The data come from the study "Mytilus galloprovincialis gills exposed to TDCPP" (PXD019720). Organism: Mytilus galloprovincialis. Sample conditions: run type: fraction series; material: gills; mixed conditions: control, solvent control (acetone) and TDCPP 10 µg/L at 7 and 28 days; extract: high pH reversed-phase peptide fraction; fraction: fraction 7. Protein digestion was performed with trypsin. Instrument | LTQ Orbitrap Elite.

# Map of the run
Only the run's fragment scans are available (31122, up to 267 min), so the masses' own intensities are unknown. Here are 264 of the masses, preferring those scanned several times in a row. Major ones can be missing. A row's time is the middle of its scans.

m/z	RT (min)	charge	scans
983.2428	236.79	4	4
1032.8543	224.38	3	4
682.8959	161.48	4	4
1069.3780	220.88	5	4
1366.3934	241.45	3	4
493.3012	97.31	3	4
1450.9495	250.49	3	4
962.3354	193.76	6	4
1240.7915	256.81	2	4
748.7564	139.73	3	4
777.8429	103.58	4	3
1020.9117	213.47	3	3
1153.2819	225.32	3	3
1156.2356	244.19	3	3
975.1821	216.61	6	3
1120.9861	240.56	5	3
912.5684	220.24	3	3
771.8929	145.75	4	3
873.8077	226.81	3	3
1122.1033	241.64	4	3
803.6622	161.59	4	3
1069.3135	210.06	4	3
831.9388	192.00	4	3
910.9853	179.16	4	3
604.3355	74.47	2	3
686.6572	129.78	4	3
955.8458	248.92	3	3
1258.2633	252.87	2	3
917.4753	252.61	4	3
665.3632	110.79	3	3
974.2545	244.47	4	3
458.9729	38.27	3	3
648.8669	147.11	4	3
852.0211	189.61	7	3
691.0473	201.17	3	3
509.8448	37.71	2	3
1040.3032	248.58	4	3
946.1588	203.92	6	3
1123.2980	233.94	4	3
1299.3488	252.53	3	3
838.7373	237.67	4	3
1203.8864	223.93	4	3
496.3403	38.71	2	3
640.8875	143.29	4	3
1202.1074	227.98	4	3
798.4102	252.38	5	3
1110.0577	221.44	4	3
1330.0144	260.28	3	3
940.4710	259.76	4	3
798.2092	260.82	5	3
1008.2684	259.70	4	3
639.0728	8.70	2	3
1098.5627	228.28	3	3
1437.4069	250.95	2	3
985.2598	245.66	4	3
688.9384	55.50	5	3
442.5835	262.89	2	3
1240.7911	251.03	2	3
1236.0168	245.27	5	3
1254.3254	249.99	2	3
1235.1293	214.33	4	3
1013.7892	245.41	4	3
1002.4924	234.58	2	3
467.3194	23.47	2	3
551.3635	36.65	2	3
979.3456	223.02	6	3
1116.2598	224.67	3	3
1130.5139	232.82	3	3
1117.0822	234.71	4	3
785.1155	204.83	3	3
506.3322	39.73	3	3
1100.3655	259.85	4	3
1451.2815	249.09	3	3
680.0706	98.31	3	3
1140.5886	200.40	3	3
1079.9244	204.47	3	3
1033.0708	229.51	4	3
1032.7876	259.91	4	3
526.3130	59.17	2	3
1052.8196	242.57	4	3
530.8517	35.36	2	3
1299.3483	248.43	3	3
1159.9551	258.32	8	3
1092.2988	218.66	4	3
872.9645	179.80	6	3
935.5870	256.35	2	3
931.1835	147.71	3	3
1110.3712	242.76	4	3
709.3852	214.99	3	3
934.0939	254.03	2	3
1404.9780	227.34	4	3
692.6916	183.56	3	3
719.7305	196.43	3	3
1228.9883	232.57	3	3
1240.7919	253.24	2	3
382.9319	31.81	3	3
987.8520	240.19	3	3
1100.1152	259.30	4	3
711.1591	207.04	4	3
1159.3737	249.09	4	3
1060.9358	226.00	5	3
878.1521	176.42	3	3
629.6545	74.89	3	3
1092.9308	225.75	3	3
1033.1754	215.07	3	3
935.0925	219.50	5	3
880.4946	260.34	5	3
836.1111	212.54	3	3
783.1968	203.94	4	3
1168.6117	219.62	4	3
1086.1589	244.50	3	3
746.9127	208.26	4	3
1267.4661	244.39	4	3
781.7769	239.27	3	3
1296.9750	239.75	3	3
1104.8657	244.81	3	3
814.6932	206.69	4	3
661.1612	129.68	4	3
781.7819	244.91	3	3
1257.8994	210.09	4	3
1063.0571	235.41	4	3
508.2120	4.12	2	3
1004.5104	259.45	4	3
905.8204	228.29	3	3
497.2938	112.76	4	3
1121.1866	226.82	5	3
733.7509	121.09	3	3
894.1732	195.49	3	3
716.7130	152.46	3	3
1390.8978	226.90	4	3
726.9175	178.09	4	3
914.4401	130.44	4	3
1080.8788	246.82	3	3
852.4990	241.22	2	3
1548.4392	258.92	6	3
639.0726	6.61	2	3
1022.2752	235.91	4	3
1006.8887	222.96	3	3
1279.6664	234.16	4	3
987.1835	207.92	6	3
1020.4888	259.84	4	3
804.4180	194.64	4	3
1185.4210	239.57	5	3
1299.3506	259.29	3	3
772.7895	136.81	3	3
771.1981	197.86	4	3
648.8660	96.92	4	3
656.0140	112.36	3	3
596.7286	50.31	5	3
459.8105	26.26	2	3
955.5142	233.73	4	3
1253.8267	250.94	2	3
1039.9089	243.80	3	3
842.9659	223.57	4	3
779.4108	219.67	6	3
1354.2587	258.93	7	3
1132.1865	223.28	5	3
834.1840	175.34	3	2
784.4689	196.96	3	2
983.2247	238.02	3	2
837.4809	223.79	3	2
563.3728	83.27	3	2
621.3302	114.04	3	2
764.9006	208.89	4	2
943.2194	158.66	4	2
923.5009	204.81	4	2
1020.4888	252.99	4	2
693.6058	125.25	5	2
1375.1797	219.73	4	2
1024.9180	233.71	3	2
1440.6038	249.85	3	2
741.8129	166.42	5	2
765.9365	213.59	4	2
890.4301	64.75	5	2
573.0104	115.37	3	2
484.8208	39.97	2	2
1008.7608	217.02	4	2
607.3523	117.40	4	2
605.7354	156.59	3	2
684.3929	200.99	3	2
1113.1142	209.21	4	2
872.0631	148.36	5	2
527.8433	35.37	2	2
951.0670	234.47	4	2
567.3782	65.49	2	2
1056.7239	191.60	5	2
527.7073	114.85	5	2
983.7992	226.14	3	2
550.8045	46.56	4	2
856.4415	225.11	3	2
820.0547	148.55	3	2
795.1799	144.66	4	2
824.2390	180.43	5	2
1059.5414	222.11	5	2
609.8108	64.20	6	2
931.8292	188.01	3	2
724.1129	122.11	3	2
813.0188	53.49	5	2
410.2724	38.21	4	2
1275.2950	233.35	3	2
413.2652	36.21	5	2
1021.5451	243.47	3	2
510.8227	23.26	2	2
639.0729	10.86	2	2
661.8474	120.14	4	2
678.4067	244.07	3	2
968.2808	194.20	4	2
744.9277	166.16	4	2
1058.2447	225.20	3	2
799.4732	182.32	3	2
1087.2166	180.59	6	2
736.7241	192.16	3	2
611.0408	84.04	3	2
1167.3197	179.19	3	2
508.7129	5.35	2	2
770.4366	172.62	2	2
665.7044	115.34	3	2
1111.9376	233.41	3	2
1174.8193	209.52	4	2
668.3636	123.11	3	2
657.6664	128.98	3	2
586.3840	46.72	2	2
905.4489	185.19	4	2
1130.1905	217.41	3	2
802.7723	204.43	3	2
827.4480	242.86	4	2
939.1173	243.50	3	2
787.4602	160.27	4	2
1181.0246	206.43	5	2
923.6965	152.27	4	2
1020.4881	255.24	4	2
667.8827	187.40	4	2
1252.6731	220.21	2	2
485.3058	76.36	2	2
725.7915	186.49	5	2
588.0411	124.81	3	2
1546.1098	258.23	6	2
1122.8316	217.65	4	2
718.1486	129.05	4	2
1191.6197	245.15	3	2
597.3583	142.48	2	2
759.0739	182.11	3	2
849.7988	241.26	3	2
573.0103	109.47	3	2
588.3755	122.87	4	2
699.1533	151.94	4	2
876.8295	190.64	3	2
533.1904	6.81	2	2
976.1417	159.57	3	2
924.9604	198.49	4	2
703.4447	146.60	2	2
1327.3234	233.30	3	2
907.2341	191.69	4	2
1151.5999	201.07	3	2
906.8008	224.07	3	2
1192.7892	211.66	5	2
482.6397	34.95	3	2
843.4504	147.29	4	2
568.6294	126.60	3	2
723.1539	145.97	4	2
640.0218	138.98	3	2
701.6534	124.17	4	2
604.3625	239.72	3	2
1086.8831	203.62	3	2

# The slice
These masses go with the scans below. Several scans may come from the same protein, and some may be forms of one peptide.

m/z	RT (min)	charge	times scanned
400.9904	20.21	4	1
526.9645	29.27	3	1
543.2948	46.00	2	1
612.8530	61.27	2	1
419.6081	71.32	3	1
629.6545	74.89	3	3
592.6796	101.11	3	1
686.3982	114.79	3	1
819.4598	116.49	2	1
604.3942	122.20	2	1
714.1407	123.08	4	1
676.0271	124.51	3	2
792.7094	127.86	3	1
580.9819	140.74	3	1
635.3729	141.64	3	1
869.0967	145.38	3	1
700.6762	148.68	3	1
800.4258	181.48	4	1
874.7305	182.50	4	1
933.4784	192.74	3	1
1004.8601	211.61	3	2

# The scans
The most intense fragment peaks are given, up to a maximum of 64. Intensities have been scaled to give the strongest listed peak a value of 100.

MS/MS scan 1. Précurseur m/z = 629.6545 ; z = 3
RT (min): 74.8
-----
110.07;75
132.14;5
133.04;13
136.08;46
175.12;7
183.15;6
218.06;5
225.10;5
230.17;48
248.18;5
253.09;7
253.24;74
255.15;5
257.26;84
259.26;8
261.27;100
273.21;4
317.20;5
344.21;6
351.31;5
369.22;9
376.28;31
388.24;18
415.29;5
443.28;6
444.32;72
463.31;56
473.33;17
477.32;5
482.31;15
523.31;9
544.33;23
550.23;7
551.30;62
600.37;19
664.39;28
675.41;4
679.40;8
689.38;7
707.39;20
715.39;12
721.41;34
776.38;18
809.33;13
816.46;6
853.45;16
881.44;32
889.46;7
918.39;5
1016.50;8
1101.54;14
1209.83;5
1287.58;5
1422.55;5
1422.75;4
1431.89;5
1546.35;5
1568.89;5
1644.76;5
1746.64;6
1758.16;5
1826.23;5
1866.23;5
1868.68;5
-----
Likeliest peptide: [+229.1629]-SAYIGC[+57.0215]YQDHSK[+229.1629]
Posterior probability: 99%
Close rivals: none
From: Zonadhesin (MGAL_10B036615, A0A8B6D481)
Annotation: 110.07 -> immonium H, 133.04 -> immonium C(cam), 136.08 -> immonium Y, 230.17 -> tag ion, 317.20 -> b1, 376.28 -> y1, 388.24 -> b2, 463.31 -> y2, 523.31 -> a3, 551.30 -> b3, 600.37 -> y3, 664.39 -> b4, 715.39 -> y4, 721.41 -> b5, 853.45 -> a6, 881.44 -> b6, 1287.58 -> b9

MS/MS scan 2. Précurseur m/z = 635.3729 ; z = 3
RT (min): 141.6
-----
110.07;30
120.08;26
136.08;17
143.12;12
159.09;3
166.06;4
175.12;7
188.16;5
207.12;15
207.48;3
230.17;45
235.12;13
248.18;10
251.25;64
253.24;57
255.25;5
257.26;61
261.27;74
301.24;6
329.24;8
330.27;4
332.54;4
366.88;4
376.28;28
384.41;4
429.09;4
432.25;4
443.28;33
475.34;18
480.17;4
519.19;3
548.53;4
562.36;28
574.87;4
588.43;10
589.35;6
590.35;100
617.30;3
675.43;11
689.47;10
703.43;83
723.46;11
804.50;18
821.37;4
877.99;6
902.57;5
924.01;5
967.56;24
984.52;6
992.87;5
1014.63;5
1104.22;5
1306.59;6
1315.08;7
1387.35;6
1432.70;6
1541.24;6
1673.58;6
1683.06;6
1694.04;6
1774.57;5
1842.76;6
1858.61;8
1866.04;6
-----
Likeliest peptide: [+229.1629]-VNFLPHYDTIVK[+229.1629]
Posterior probability: 99%
Close rivals: none
From: Structural maintenance of chromosomes flexible hinge domain-containing protein 1 (MGAL_10B051543, A0A8B6E311)
Annotation: 110.07 -> immonium H, 120.08 -> immonium F, 136.08 -> immonium Y, 207.12 -> internal-PH-CO, 230.17 -> tag ion, 235.12 -> internal-PH, 301.24 -> a1, 329.24 -> b1, 376.28 -> y1, 443.28 -> b2, 475.34 -> y2, 562.36 -> a3, 588.43 -> y3, 590.35 -> b3, 675.43 -> a4, 689.47 -> y4, 703.43 -> b4, 804.50 -> y5, 967.56 -> y6

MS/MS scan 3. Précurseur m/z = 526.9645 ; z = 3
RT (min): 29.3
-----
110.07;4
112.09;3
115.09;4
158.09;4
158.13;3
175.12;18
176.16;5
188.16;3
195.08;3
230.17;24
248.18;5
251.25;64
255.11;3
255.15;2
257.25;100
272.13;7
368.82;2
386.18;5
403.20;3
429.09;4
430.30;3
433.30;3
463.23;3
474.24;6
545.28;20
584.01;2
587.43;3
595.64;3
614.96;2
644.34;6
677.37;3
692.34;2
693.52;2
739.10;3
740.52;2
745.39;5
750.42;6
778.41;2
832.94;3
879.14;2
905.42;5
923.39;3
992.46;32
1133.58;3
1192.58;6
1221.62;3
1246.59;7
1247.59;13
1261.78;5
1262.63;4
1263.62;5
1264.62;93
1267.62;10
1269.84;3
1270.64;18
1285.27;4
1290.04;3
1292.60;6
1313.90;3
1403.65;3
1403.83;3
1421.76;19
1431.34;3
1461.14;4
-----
Likeliest peptide: [+229.1629]-K[+229.1629]SC[+57.0215]TVAANNR
Posterior probability: 99%
Close rivals: none
From: Zonadhesin (MGAL_10B036615, A0A8B6D481)
Annotation: 112.09 -> immonium R-NH3, 158.09 -> y1-NH3, 175.12 -> y1, 230.17 -> tag ion, 272.13 -> y2-NH3, 386.18 -> y3-NH3, 403.20 -> y3, 474.24 -> y4, 545.28 -> y5, 587.43 -> b1, 644.34 -> y6, 745.39 -> y7, 905.42 -> y8, 992.46 -> y9

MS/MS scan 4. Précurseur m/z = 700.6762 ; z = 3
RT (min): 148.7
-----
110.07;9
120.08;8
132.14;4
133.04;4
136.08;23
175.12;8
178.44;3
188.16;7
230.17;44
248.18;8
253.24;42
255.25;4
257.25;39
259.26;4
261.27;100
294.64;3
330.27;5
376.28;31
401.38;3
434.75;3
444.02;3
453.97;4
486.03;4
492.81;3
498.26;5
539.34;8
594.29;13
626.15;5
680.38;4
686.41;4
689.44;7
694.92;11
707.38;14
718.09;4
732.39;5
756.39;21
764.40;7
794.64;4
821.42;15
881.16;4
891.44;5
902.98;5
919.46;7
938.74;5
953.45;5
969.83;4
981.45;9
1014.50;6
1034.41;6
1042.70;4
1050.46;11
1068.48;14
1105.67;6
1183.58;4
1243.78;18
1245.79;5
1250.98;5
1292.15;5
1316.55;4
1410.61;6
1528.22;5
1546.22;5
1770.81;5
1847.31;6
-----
Likeliest peptide: [+229.1629]-FC[+57.0215]GLGGC[+57.0215]SLYGC[+57.0215]YK[+229.1629]
Posterior probability: 99%
Close rivals: none
From: a variant or close relative of Myticin C (mync_MYTGA, A7DWX0)
Annotation: 120.08 -> immonium F, 133.04 -> immonium C(cam), 136.08 -> immonium Y, 230.17 -> tag ion, 376.28 -> y1, 539.34 -> y2, 594.29 -> b3, 707.38 -> b4, 756.39 -> y4, 764.40 -> b5, 821.42 -> b6, 919.46 -> y5, 953.45 -> a7, 981.45 -> b7, 1050.46 -> b8-H2O, 1068.48 -> b8

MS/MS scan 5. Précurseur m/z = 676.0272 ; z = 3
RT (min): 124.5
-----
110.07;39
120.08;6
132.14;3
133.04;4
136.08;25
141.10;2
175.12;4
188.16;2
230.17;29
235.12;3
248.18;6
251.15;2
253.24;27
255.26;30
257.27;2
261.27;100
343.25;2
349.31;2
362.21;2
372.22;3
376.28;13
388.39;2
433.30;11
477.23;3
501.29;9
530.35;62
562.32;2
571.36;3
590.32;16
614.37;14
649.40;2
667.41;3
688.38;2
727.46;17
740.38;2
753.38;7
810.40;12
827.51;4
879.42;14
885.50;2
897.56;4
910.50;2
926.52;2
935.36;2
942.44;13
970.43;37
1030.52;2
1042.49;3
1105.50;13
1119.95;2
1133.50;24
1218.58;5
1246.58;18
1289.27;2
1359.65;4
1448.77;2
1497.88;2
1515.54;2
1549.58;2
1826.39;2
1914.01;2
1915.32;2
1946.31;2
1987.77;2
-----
Likeliest peptide: [+229.1629]-C[+57.0215]SLYGC[+57.0215]YLLHPGK[+229.1629]
Posterior probability: 99%
Close rivals: none
From: a variant or close relative of Myticin C (mync_MYTGA, A7DWX0)
Annotation: 110.07 -> immonium H, 133.04 -> immonium C(cam), 136.08 -> immonium Y, 230.17 -> tag ion, 235.12 -> internal-HP, 251.15 -> internal-LH, 362.21 -> a1, 376.28 -> y1, 433.30 -> y2, 477.23 -> b2, 530.35 -> y3, 562.32 -> a3, 590.32 -> b3, 649.40 -> y4-H2O, 667.41 -> y4, 753.38 -> b4, 810.40 -> b5, 942.44 -> a6, 970.43 -> b6, 1105.50 -> a7, 1133.50 -> b7, 1218.58 -> a8, 1246.58 -> b8, 1359.65 -> b9

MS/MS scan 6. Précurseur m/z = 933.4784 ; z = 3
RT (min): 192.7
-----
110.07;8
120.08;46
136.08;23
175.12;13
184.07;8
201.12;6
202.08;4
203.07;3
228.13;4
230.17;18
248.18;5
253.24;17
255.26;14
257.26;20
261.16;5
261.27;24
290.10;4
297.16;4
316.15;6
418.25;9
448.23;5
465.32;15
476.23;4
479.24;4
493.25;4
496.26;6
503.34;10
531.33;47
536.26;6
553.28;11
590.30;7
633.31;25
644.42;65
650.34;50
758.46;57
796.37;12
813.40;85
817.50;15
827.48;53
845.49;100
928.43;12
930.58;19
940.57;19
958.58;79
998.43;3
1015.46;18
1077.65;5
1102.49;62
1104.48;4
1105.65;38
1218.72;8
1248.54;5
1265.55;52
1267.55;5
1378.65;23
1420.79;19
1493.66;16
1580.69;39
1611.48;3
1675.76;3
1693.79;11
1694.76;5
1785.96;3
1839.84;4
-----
Likeliest peptide: [+229.1629]-STLINSLFLSDLYSSDYPGPSHR
Posterior probability: 99%
Close rivals: none
From: Septin 7 (MGAL_10B012631, A0A8B6EAT0)
Annotation: 110.07 -> immonium H, 120.08 -> immonium F, 136.08 -> immonium Y, 175.12 -> y1, 184.07 -> internal-NS-H2O, 201.12 -> internal-SL, 202.08 -> internal-NS, 203.07 -> internal-SD, 228.13 -> internal-IN, 230.17 -> tag ion, 261.16 -> internal-LF, 290.10 -> internal-SSD, 316.15 -> internal-LSD, 418.25 -> b2, 476.23 -> internal-PGPSH, 479.24 -> y4-NH3, 496.26 -> y4, 503.34 -> a3, 531.33 -> b3, 536.26 -> y5-NH3, 553.28 -> y5, 633.31 -> y6-NH3, 644.42 -> b4, 650.34 -> y6, 758.46 -> b5, 796.37 -> y7-NH3, 813.40 -> y7, 817.50 -> a6, 827.48 -> b6-H2O, 845.49 -> b6, 928.43 -> y8, 930.58 -> a7, 940.57 -> b7-H2O, 958.58 -> b7, 998.43 -> y9-NH3, 1015.46 -> y9, 1077.65 -> a8, 1102.49 -> y10, 1105.65 -> b8, 1218.72 -> b9, 1248.54 -> y11-NH3, 1265.55 -> y11, 1378.65 -> y12, 1420.79 -> b11, 1493.66 -> y13, 1580.69 -> y14, 1675.76 -> y15-H2O, 1693.79 -> y15

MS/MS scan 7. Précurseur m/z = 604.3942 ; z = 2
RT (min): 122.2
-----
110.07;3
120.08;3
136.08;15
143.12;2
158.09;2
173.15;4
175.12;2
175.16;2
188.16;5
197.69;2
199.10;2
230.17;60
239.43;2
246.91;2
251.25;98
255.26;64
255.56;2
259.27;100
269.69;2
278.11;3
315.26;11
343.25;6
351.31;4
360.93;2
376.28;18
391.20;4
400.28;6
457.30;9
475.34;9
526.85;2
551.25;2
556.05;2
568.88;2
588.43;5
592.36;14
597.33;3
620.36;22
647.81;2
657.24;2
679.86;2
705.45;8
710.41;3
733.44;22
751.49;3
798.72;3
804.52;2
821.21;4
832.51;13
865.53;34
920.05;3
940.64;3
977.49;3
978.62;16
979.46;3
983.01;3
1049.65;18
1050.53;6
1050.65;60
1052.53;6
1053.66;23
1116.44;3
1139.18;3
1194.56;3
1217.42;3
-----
Likeliest peptide: [+229.1629]-IGGYIVK[+229.1629]
Posterior probability: 65%
Close rivals: [+229.1629]-IGGYLVK[+229.1629], probability 20%
These differ only by I and L, which have the same mass.
From: Aggrecan x1 core isoform (AM593_02602, A0A3L5TSB6)
Annotation (first sequence): 136.08 -> immonium Y, 230.17 -> tag ion, 278.11 -> internal-GGY, 315.26 -> a1, 343.25 -> b1, 376.28 -> y1, 391.20 -> internal-GGYI, 400.28 -> b2, 457.30 -> b3, 475.34 -> y2, 588.43 -> y3, 592.36 -> a4, 620.36 -> b4, 705.45 -> a5, 733.44 -> b5, 751.49 -> y4, 804.52 -> a6, 832.51 -> b6, 865.53 -> y6

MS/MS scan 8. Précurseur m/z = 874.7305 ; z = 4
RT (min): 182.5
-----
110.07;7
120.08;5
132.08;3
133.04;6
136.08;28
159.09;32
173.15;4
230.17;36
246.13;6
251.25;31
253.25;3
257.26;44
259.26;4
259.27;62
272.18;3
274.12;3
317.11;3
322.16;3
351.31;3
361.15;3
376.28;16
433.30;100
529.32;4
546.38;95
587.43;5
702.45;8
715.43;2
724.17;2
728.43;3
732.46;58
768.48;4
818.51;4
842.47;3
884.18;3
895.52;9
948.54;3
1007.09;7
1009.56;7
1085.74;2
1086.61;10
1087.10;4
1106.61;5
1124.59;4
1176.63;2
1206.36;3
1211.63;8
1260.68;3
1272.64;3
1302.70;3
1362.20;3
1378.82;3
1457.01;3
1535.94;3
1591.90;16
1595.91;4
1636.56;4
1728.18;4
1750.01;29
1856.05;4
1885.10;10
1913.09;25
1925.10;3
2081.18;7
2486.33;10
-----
Likeliest peptide: [+229.1629]-K[+229.1629]DTFLK[+229.1629]DVDYVC[+57.0215]ISDNYWLGK[+229.1629]
Posterior probability: 99%
Close rivals: none
From: Cytosolic nonspecific dipeptidase (MGAL_10B086191, A0A8B6FAQ9)
Annotation: 120.08 -> immonium F, 133.04 -> immonium C(cam), 136.08 -> immonium Y, 159.09 -> immonium W, 230.17 -> tag ion, 246.13 -> internal-C[+57.0215]I-CO, 274.12 -> internal-C[+57.0215]I, 317.11 -> internal-SDN, 361.15 -> internal-C[+57.0215]IS, 376.28 -> y1, 433.30 -> y2, 546.38 -> y3, 587.43 -> b1, 702.45 -> b2, 715.43 -> y4-NH3, 732.46 -> y4, 768.48 -> b7²⁺, 895.52 -> y5, 948.54 -> b10-NH3²⁺, 1009.56 -> y6, 1086.61 -> b12²⁺, 1124.59 -> y7, 1211.63 -> y8, 1535.94 -> b7, 1885.10 -> a10, 1913.09 -> b10

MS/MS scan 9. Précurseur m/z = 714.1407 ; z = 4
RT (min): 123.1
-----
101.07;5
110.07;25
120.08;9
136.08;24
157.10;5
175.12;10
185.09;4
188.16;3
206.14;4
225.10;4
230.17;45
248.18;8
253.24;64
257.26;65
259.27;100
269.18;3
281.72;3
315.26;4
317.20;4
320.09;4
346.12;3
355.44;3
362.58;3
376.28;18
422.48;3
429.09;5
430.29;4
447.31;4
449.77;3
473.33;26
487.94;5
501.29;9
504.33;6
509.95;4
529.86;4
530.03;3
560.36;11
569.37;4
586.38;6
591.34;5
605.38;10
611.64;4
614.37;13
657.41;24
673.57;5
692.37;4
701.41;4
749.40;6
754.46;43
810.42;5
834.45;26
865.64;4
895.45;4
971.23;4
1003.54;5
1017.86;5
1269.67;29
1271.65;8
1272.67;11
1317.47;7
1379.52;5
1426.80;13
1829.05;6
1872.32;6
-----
Likeliest peptide: unknown

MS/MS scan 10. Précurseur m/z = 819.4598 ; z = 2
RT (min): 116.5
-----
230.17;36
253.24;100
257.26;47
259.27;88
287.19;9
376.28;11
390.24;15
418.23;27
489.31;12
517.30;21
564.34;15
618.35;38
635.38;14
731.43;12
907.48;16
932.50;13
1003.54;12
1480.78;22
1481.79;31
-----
Likeliest peptide: [+229.1629]-GMVTISNAAGMK[+229.1629]
Posterior probability: 99%
Close rivals: none
From: Metalloendopeptidase (MGAL_10B089820, A0A8B6E910)
Annotation: 230.17 -> tag ion, 287.19 -> b1, 376.28 -> y1, 390.24 -> a2, 418.23 -> b2, 489.31 -> a3, 517.30 -> b3, 564.34 -> y3, 618.35 -> b4, 635.38 -> y4, 731.43 -> b5, 907.48 -> y7, 932.50 -> b7, 1003.54 -> b8

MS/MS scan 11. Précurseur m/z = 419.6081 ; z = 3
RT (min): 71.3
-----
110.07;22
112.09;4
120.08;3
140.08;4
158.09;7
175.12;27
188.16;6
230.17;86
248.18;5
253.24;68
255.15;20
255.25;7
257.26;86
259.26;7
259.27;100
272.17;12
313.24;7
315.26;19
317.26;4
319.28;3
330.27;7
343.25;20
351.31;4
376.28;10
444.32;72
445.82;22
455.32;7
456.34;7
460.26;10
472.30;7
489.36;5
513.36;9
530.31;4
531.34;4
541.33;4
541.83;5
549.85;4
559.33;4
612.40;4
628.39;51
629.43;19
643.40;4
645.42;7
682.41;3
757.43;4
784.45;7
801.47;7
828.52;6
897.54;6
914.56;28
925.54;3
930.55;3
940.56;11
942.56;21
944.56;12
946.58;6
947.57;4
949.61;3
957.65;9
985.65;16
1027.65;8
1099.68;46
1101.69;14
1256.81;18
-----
Likeliest peptide: [+229.1629]-ILGDK[+229.1629]PR
Posterior probability: 99%
Close rivals: none
From: Pyruvate carboxylase (MGAL_10B041924, A0A8B6G4G5)
Annotation: 112.09 -> immonium R-NH3, 158.09 -> y1-NH3, 175.12 -> y1, 230.17 -> tag ion, 255.15 -> y2-NH3, 272.17 -> y2, 315.26 -> a1, 343.25 -> b1, 456.34 -> b2, 513.36 -> b3, 530.31 -> internal-GDK[+229.1629], 612.40 -> y3-NH3, 628.39 -> b4, 629.43 -> y3, 643.40 -> internal-LGDK[+229.1629], 784.45 -> y5-NH3, 801.47 -> y5, 897.54 -> y6-NH3, 914.56 -> y6, 957.65 -> a5, 985.65 -> b5, 1256.81 -> p

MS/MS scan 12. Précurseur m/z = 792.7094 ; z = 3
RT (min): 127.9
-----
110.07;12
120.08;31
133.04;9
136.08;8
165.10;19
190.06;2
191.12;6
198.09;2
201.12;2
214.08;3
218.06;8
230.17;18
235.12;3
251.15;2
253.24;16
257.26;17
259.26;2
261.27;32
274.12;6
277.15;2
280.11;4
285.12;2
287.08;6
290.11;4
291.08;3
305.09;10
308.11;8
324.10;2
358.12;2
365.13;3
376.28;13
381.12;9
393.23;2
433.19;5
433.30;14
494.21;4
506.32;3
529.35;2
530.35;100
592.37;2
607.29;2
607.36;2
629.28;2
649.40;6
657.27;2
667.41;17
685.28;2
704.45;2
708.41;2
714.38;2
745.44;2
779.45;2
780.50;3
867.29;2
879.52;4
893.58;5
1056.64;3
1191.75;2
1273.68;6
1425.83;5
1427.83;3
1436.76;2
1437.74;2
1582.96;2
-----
Compared with scan 5, the neutral mass is about 350.05 Da heavier. Recurring here: scan 5's y1, y2, y3 and y4.
Likeliest peptide: FC[+57.0215]GSAGC[+57.0215]SLYGC[+57.0215]YLLHPGK[+229.1629]
Posterior probability: 99%
Close rivals: none
From: a variant or close relative of Myticin C (mync_MYTGA, A7DWX0)
Annotation: 110.07 -> immonium H, 120.08 -> immonium F, 133.04 -> immonium C(cam), 136.08 -> immonium Y, 190.06 -> internal-C[+57.0215]G-CO, 201.12 -> internal-SL, 218.06 -> internal-C[+57.0215]G, 230.17 -> tag ion, 235.12 -> internal-HP, 251.15 -> internal-LH, 277.15 -> internal-LY, 280.11 -> a2, 287.08 -> internal-C[+57.0215]GS-H2O, 305.09 -> internal-C[+57.0215]GS, 308.11 -> b2, 324.10 -> internal-C[+57.0215]Y, 365.13 -> b3, 376.28 -> y1, 381.12 -> internal-YGC[+57.0215], 433.30 -> y2, 494.21 -> internal-LYGC[+57.0215], 530.35 -> y3, 649.40 -> y4-H2O, 667.41 -> y4, 780.50 -> y5, 893.58 -> y6, 1056.64 -> y7, 1273.68 -> y9, 1436.76 -> y10

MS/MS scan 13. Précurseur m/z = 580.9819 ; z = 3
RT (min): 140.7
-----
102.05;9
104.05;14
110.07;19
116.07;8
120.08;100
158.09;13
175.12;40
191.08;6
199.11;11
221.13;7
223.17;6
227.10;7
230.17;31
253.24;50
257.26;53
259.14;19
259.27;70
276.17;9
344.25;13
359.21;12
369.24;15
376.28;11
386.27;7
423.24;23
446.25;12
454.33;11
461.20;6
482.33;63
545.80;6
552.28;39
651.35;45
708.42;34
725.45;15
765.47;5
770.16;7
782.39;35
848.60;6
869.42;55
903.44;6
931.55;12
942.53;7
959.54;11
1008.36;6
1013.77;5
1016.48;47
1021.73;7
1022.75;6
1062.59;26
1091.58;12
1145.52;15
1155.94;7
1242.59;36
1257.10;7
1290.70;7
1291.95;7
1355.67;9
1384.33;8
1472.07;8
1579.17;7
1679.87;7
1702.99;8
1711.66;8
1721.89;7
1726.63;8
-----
Likeliest peptide: [+229.1629]-RIPEFSMVEFTR
Posterior probability: 99%
Close rivals: none
From: ADP-ribosylation factor-like protein 2-binding protein (MGAL_10B073436, A0A8B6C6D0)
Annotation: 102.05 -> immonium E, 104.05 -> immonium M, 120.08 -> immonium F, 158.09 -> y1-NH3, 175.12 -> y1, 199.11 -> internal-PE-CO, 227.10 -> internal-PE, 230.17 -> tag ion, 259.14 -> y2-NH3, 276.17 -> y2, 386.27 -> b1, 423.24 -> y3, 461.20 -> internal-PEFS, 482.33 -> b2-NH3, 545.80 -> b7²⁺, 552.28 -> y4, 651.35 -> y5, 708.42 -> b4-NH3, 725.45 -> b4, 782.39 -> y6, 869.42 -> y7, 931.55 -> a6, 942.53 -> b6-NH3, 959.54 -> b6, 1016.48 -> y8, 1145.52 -> y9, 1242.59 -> y10, 1355.67 -> y11

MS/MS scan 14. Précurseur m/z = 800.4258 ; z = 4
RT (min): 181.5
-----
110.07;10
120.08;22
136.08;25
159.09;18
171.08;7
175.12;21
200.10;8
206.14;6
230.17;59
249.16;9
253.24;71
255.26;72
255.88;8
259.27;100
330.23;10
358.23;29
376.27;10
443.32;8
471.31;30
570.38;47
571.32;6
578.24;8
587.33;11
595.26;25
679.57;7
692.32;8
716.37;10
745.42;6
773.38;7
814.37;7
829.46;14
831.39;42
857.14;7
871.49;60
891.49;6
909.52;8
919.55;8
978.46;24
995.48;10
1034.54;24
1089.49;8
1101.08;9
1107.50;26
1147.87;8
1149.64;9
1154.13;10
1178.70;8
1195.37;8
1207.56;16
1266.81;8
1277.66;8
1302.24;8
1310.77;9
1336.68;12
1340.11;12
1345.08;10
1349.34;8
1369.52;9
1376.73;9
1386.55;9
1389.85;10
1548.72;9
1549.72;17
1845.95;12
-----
Likeliest peptide: [+229.1629]-QIVWDYIEK[+229.1629]NDLVEFPRPC[+57.0215]YR
Posterior probability: 90%
Close rivals: none
From: Methenyltetrahydrofolate synthase domain-containing protein (MGAL_10B085656, A0A8B6HRA5)
Annotation: 120.08 -> immonium F, 136.08 -> immonium Y, 159.09 -> immonium W, 175.12 -> y1, 230.17 -> tag ion, 330.23 -> a1, 358.23 -> b1, 443.32 -> a2, 471.31 -> b2, 570.38 -> b3, 578.24 -> y4-NH3, 587.33 -> internal-K[+229.1629]ND, 595.26 -> y4, 716.37 -> internal-EK[+229.1629]ND, 831.39 -> y6-NH3, 871.49 -> b5, 978.46 -> y7-NH3, 995.48 -> y7, 1034.54 -> b6, 1107.50 -> y8-NH3, 1336.68 -> y10, 1548.72 -> y12-NH3

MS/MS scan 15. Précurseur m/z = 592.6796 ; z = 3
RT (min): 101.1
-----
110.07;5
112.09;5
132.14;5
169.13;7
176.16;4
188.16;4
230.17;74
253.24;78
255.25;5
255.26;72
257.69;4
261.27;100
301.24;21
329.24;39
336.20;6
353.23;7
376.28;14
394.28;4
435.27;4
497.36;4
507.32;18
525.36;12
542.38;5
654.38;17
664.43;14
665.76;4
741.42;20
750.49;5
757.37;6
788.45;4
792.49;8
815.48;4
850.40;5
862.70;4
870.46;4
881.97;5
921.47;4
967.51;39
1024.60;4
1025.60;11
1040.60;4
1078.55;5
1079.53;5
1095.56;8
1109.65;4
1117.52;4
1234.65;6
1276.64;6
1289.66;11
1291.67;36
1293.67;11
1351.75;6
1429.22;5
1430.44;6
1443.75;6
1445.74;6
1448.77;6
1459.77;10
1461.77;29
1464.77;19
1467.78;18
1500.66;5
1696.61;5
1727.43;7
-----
Likeliest peptide: [+229.1629]-VPVRQPESFMK[+229.1629]
Posterior probability: 99%
Close rivals: none
From: Enkurin (Enkurin, N0E3X2)
Annotation: 112.09 -> immonium R-NH3, 230.17 -> tag ion, 301.24 -> a1, 329.24 -> b1, 353.23 -> internal-PVR, 376.28 -> y1, 497.36 -> a3, 507.32 -> y2, 525.36 -> b3, 654.38 -> y3, 664.43 -> b4-NH3, 741.42 -> y4, 792.49 -> b5-NH3, 870.46 -> y5, 967.51 -> y6, 1078.55 -> y7-NH3, 1095.56 -> y7, 1234.65 -> y8-NH3

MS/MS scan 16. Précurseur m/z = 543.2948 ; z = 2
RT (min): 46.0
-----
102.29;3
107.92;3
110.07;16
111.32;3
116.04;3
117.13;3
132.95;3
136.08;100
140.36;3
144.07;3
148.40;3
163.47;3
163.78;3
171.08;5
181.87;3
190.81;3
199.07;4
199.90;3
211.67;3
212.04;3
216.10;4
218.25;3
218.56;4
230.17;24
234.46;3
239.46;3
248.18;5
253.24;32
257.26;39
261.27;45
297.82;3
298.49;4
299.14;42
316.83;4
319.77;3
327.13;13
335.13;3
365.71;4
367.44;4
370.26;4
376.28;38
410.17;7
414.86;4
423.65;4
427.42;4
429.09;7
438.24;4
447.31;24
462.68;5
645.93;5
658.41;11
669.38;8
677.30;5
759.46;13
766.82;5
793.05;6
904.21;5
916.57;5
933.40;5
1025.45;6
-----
Likeliest peptide: unknown

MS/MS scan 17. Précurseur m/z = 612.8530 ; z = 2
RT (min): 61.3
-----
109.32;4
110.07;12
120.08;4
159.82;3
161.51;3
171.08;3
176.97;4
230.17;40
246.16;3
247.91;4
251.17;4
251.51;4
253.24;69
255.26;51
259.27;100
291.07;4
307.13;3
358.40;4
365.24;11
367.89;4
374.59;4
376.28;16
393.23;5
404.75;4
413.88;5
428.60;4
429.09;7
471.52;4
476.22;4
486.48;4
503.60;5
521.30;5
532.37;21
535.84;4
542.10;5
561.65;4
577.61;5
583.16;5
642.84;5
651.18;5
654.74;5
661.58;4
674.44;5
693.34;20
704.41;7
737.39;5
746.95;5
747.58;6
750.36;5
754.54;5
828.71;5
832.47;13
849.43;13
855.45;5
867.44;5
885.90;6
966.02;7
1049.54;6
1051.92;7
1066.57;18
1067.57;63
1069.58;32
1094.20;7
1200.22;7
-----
Likeliest peptide: [+229.1629]-YQGDGVK[+229.1629]
Posterior probability: 95%
Close rivals: none
From: Zonadhesin (MGAL_10B036615, A0A8B6D481)
Annotation: 230.17 -> tag ion, 365.24 -> a1, 376.28 -> y1, 393.23 -> b1, 521.30 -> b2, 532.37 -> y3, 693.34 -> b4, 704.41 -> y5, 750.36 -> b5, 832.47 -> y6, 849.43 -> b6

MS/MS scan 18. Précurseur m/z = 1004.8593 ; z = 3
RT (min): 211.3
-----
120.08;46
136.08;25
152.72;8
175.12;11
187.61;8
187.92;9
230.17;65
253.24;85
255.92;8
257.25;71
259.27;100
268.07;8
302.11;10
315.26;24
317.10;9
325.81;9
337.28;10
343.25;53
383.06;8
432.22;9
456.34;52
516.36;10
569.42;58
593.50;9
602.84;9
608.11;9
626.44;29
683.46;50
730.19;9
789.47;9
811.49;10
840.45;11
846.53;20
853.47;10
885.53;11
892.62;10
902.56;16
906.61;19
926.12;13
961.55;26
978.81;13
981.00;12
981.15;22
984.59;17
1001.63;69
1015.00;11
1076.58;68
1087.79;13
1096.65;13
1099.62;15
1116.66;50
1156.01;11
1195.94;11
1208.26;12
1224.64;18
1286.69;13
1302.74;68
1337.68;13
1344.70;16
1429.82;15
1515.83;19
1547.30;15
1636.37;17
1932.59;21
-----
Likeliest peptide: [+229.1629]-LLLGGYDDFNC[+57.0215]NVWDVLK[+229.1629]QER
Posterior probability: 99%
Close rivals: none
From: Guanine nucleotide-binding protein G(I)/G(S)/G(T) subunit beta-1 (MGAL_10B085388, A0A8B6ERM7)
Annotation: 120.08 -> immonium F, 136.08 -> immonium Y, 175.12 -> y1, 230.17 -> tag ion, 302.11 -> internal-WD, 315.26 -> a1, 343.25 -> b1, 432.22 -> y3, 456.34 -> b2, 569.42 -> b3, 626.44 -> b4, 683.46 -> b5, 789.47 -> y4, 846.53 -> b6, 885.53 -> y5-NH3, 902.56 -> y5, 961.55 -> b7, 984.59 -> y6-NH3, 1001.63 -> y6, 1076.58 -> b8, 1099.62 -> y7-NH3, 1116.66 -> y7, 1302.74 -> y8, 1337.68 -> b10, 1515.83 -> y10

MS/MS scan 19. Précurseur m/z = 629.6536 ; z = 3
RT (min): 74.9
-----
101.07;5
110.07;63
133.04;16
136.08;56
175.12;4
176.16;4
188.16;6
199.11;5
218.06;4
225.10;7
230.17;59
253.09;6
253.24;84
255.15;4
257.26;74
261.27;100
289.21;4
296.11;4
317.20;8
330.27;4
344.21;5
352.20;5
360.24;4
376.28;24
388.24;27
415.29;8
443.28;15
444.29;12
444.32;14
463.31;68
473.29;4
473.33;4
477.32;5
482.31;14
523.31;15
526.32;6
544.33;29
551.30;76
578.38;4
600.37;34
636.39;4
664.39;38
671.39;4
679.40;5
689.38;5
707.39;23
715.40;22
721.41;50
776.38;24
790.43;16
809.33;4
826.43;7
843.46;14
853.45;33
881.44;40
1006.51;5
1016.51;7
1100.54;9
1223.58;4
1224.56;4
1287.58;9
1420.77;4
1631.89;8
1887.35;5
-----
The same precursor as scan 1 and at about the same time. Shared peaks include that scan's b4, b5, b6, b9, y1, y2, y3 and y4.
Likeliest peptide: [+229.1629]-SAYIGC[+57.0215]YQDHSK[+229.1629]
Posterior probability: 99%
Close rivals: none
From: Zonadhesin (MGAL_10B036615, A0A8B6D481)
Annotation: 101.07 -> immonium Q, 110.07 -> immonium H, 133.04 -> immonium C(cam), 136.08 -> immonium Y, 218.06 -> internal-GC[+57.0215], 225.10 -> internal-HS, 230.17 -> tag ion, 253.09 -> internal-DH, 289.21 -> a1, 317.20 -> b1, 360.24 -> a2, 376.28 -> y1, 388.24 -> b2, 463.31 -> y2, 523.31 -> a3, 551.30 -> b3, 600.37 -> y3, 636.39 -> a4, 664.39 -> b4, 715.40 -> y4, 721.41 -> b5, 826.43 -> y5-NH3, 843.46 -> y5, 853.45 -> a6, 881.44 -> b6, 1006.51 -> y6, 1223.58 -> y8, 1287.58 -> b9

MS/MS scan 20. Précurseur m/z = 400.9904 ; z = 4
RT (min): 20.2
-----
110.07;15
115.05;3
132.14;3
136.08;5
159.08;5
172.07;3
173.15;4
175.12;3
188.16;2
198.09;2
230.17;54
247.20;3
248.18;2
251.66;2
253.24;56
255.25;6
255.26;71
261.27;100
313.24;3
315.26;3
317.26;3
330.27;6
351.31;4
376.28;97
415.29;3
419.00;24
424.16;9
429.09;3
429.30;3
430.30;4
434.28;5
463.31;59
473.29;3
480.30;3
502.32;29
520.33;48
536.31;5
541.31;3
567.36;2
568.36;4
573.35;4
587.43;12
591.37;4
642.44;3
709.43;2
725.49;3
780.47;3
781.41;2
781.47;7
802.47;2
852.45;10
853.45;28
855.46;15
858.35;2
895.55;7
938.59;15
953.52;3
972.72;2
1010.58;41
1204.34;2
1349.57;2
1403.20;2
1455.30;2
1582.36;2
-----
Likeliest peptide: [+229.1629]-K[+229.1629]HGGGDAGSK[+229.1629]
Posterior probability: 99%
Close rivals: none
From: Septin 7 (MGAL_10B012631, A0A8B6EAT0)
Annotation: 110.07 -> immonium H, 172.07 -> internal-GGG, 230.17 -> tag ion, 251.66 -> y3-H2O²⁺, 376.28 -> y1, 463.31 -> y2, 502.32 -> y3-H2O, 520.33 -> y3, 541.31 -> b7²⁺, 573.35 -> y4-H2O, 587.43 -> b1, 591.37 -> y4, 895.55 -> b5, 1010.58 -> b6

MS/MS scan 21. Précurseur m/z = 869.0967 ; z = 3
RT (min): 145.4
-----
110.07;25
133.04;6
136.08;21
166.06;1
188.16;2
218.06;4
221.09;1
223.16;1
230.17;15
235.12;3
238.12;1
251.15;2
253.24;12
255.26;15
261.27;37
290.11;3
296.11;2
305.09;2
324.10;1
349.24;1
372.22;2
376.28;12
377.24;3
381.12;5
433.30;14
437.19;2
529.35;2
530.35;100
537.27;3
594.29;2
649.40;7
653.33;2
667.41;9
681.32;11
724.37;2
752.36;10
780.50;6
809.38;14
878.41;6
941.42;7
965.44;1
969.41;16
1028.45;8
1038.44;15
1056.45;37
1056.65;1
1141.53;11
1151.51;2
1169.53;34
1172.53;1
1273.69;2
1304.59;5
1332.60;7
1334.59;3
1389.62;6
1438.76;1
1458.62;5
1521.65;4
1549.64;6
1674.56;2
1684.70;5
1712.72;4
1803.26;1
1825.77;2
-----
Compared with scan 12, the neutral mass is about 229.16 Da heavier. Recurring here: scan 12's y1, y2, y3, y4, y5, y7 and y9. Moved by the same mass: that scan's b2 to 537.27, b3 to 594.29.
Likeliest peptide: [+229.1629]-FC[+57.0215]GSAGC[+57.0215]SLYGC[+57.0215]YLLHPGK[+229.1629]
Posterior probability: 99%
Close rivals: none
From: a variant or close relative of Myticin C (mync_MYTGA, A7DWX0)
Annotation: 110.07 -> immonium H, 133.04 -> immonium C(cam), 136.08 -> immonium Y, 218.06 -> internal-C[+57.0215]G, 221.09 -> internal-YG, 223.16 -> internal-LH-CO, 230.17 -> tag ion, 235.12 -> internal-HP, 251.15 -> internal-LH, 296.11 -> internal-C[+57.0215]Y-CO, 305.09 -> internal-C[+57.0215]GS, 324.10 -> internal-C[+57.0215]Y, 349.24 -> a1, 376.28 -> y1, 377.24 -> b1, 381.12 -> internal-YGC[+57.0215], 433.30 -> y2, 437.19 -> internal-C[+57.0215]YL, 530.35 -> y3, 537.27 -> b2, 594.29 -> b3, 649.40 -> y4-H2O, 653.33 -> a4, 667.41 -> y4, 681.32 -> b4, 724.37 -> a5, 752.36 -> b5, 780.50 -> y5, 809.38 -> b6, 941.42 -> a7, 969.41 -> b7, 1028.45 -> a8, 1038.44 -> b8-H2O, 1056.45 -> b8, 1056.65 -> y7, 1141.53 -> a9, 1151.51 -> b9-H2O, 1169.53 -> b9, 1273.69 -> y9, 1332.60 -> b10, 1389.62 -> b11, 1521.65 -> a12, 1549.64 -> b12, 1712.72 -> b13

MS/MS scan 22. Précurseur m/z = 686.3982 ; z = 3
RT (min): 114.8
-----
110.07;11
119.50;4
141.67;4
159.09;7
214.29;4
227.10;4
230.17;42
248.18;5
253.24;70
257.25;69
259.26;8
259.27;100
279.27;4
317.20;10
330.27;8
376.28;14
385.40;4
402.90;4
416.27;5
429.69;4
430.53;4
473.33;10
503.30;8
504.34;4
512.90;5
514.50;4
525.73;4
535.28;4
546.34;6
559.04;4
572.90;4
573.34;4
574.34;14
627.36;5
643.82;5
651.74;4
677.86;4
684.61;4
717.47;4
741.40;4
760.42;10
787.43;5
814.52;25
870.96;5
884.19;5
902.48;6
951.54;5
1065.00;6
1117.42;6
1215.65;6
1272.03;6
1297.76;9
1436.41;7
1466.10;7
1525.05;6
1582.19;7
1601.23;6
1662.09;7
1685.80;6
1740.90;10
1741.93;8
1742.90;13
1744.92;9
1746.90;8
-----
Likeliest peptide: [+229.1629]-SVSAWPETRPEIVK[+229.1629]
Posterior probability: 99%
Close rivals: none
From: Cytosolic nonspecific dipeptidase (MGAL_10B086191, A0A8B6FAQ9)
Annotation: 159.09 -> immonium W, 230.17 -> tag ion, 317.20 -> b1, 376.28 -> y1, 416.27 -> b2, 503.30 -> b3, 546.34 -> a4, 574.34 -> b4, 717.47 -> y4, 760.42 -> b5, 814.52 -> y5, 1297.76 -> y9

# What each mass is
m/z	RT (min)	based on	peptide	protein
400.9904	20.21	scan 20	[+229.1629]-K[+229.1629]HGGGDAGSK[+229.1629]	Septin 7 (A0A8B6EAT0)
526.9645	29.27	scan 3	[+229.1629]-K[+229.1629]SC[+57.0215]TVAANNR	Zonadhesin (A0A8B6D481)
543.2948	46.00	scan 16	unlabelled	-
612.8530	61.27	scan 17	[+229.1629]-YQGDGVK[+229.1629]	Zonadhesin (A0A8B6D481)
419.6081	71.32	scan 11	[+229.1629]-ILGDK[+229.1629]PR	Pyruvate carboxylase (A0A8B6G4G5)
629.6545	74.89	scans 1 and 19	[+229.1629]-SAYIGC[+57.0215]YQDHSK[+229.1629]	Zonadhesin (A0A8B6D481)
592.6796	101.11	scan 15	[+229.1629]-VPVRQPESFMK[+229.1629]	Enkurin
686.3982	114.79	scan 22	[+229.1629]-SVSAWPETRPEIVK[+229.1629]	Cytosolic nonspecific dipeptidase (A0A8B6FAQ9)
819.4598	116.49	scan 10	[+229.1629]-GMVTISNAAGMK[+229.1629]	Metalloendopeptidase (A0A8B6E910)
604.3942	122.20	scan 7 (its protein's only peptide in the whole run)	[+229.1629]-IGGYIVK[+229.1629] (I or L uncertain)	Aggrecan x1 core isoform (A0A3L5TSB6) (rests on one peptide)
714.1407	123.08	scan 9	unlabelled	-
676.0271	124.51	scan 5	[+229.1629]-C[+57.0215]SLYGC[+57.0215]YLLHPGK[+229.1629]	a variant or close relative of Myticin C (A7DWX0)
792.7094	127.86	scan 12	FC[+57.0215]GSAGC[+57.0215]SLYGC[+57.0215]YLLHPGK[+229.1629]	a variant or close relative of Myticin C (A7DWX0)
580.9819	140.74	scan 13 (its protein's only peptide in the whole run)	[+229.1629]-RIPEFSMVEFTR	ADP-ribosylation factor-like protein 2-binding protein (A0A8B6C6D0) (rests on one peptide)
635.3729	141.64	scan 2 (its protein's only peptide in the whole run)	[+229.1629]-VNFLPHYDTIVK[+229.1629]	Structural maintenance of chromosomes flexible hinge domain-containing protein 1 (A0A8B6E311) (rests on one peptide)
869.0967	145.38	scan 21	[+229.1629]-FC[+57.0215]GSAGC[+57.0215]SLYGC[+57.0215]YLLHPGK[+229.1629]	a variant or close relative of Myticin C (A7DWX0)
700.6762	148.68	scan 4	[+229.1629]-FC[+57.0215]GLGGC[+57.0215]SLYGC[+57.0215]YK[+229.1629]	a variant or close relative of Myticin C (A7DWX0)
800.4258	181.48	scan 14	[+229.1629]-QIVWDYIEK[+229.1629]NDLVEFPRPC[+57.0215]YR	Methenyltetrahydrofolate synthase domain-containing protein (A0A8B6HRA5)
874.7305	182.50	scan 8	[+229.1629]-K[+229.1629]DTFLK[+229.1629]DVDYVC[+57.0215]ISDNYWLGK[+229.1629]	Cytosolic nonspecific dipeptidase (A0A8B6FAQ9)
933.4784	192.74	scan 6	[+229.1629]-STLINSLFLSDLYSSDYPGPSHR	Septin 7 (A0A8B6EAT0)
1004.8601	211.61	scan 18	[+229.1629]-LLLGGYDDFNC[+57.0215]NVWDVLK[+229.1629]QER	Guanine nucleotide-binding protein G(I)/G(S)/G(T) subunit beta-1 (A0A8B6ERM7)

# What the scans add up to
- Scans 1, 3, 17 and 19: 3 peptides of Zonadhesin (MGAL_10B036615, A0A8B6D481). These scans cover residues 85-94, 353-359 and 551-562 of its 2485 residues.
- Scans 4, 5, 12 and 21: 3 peptides of Myticin C (mync_MYTGA, A7DWX0) or of its close relatives.
- Scans 6 and 20: 2 peptides of Septin 7 (MGAL_10B012631, A0A8B6EAT0). These scans cover residues 162-171 and 210-232 of its 587 residues.
- Scans 8 and 22: 2 peptides of Cytosolic nonspecific dipeptidase (MGAL_10B086191, A0A8B6FAQ9). These scans cover residues 31-44 and 182-202 of its 211 residues.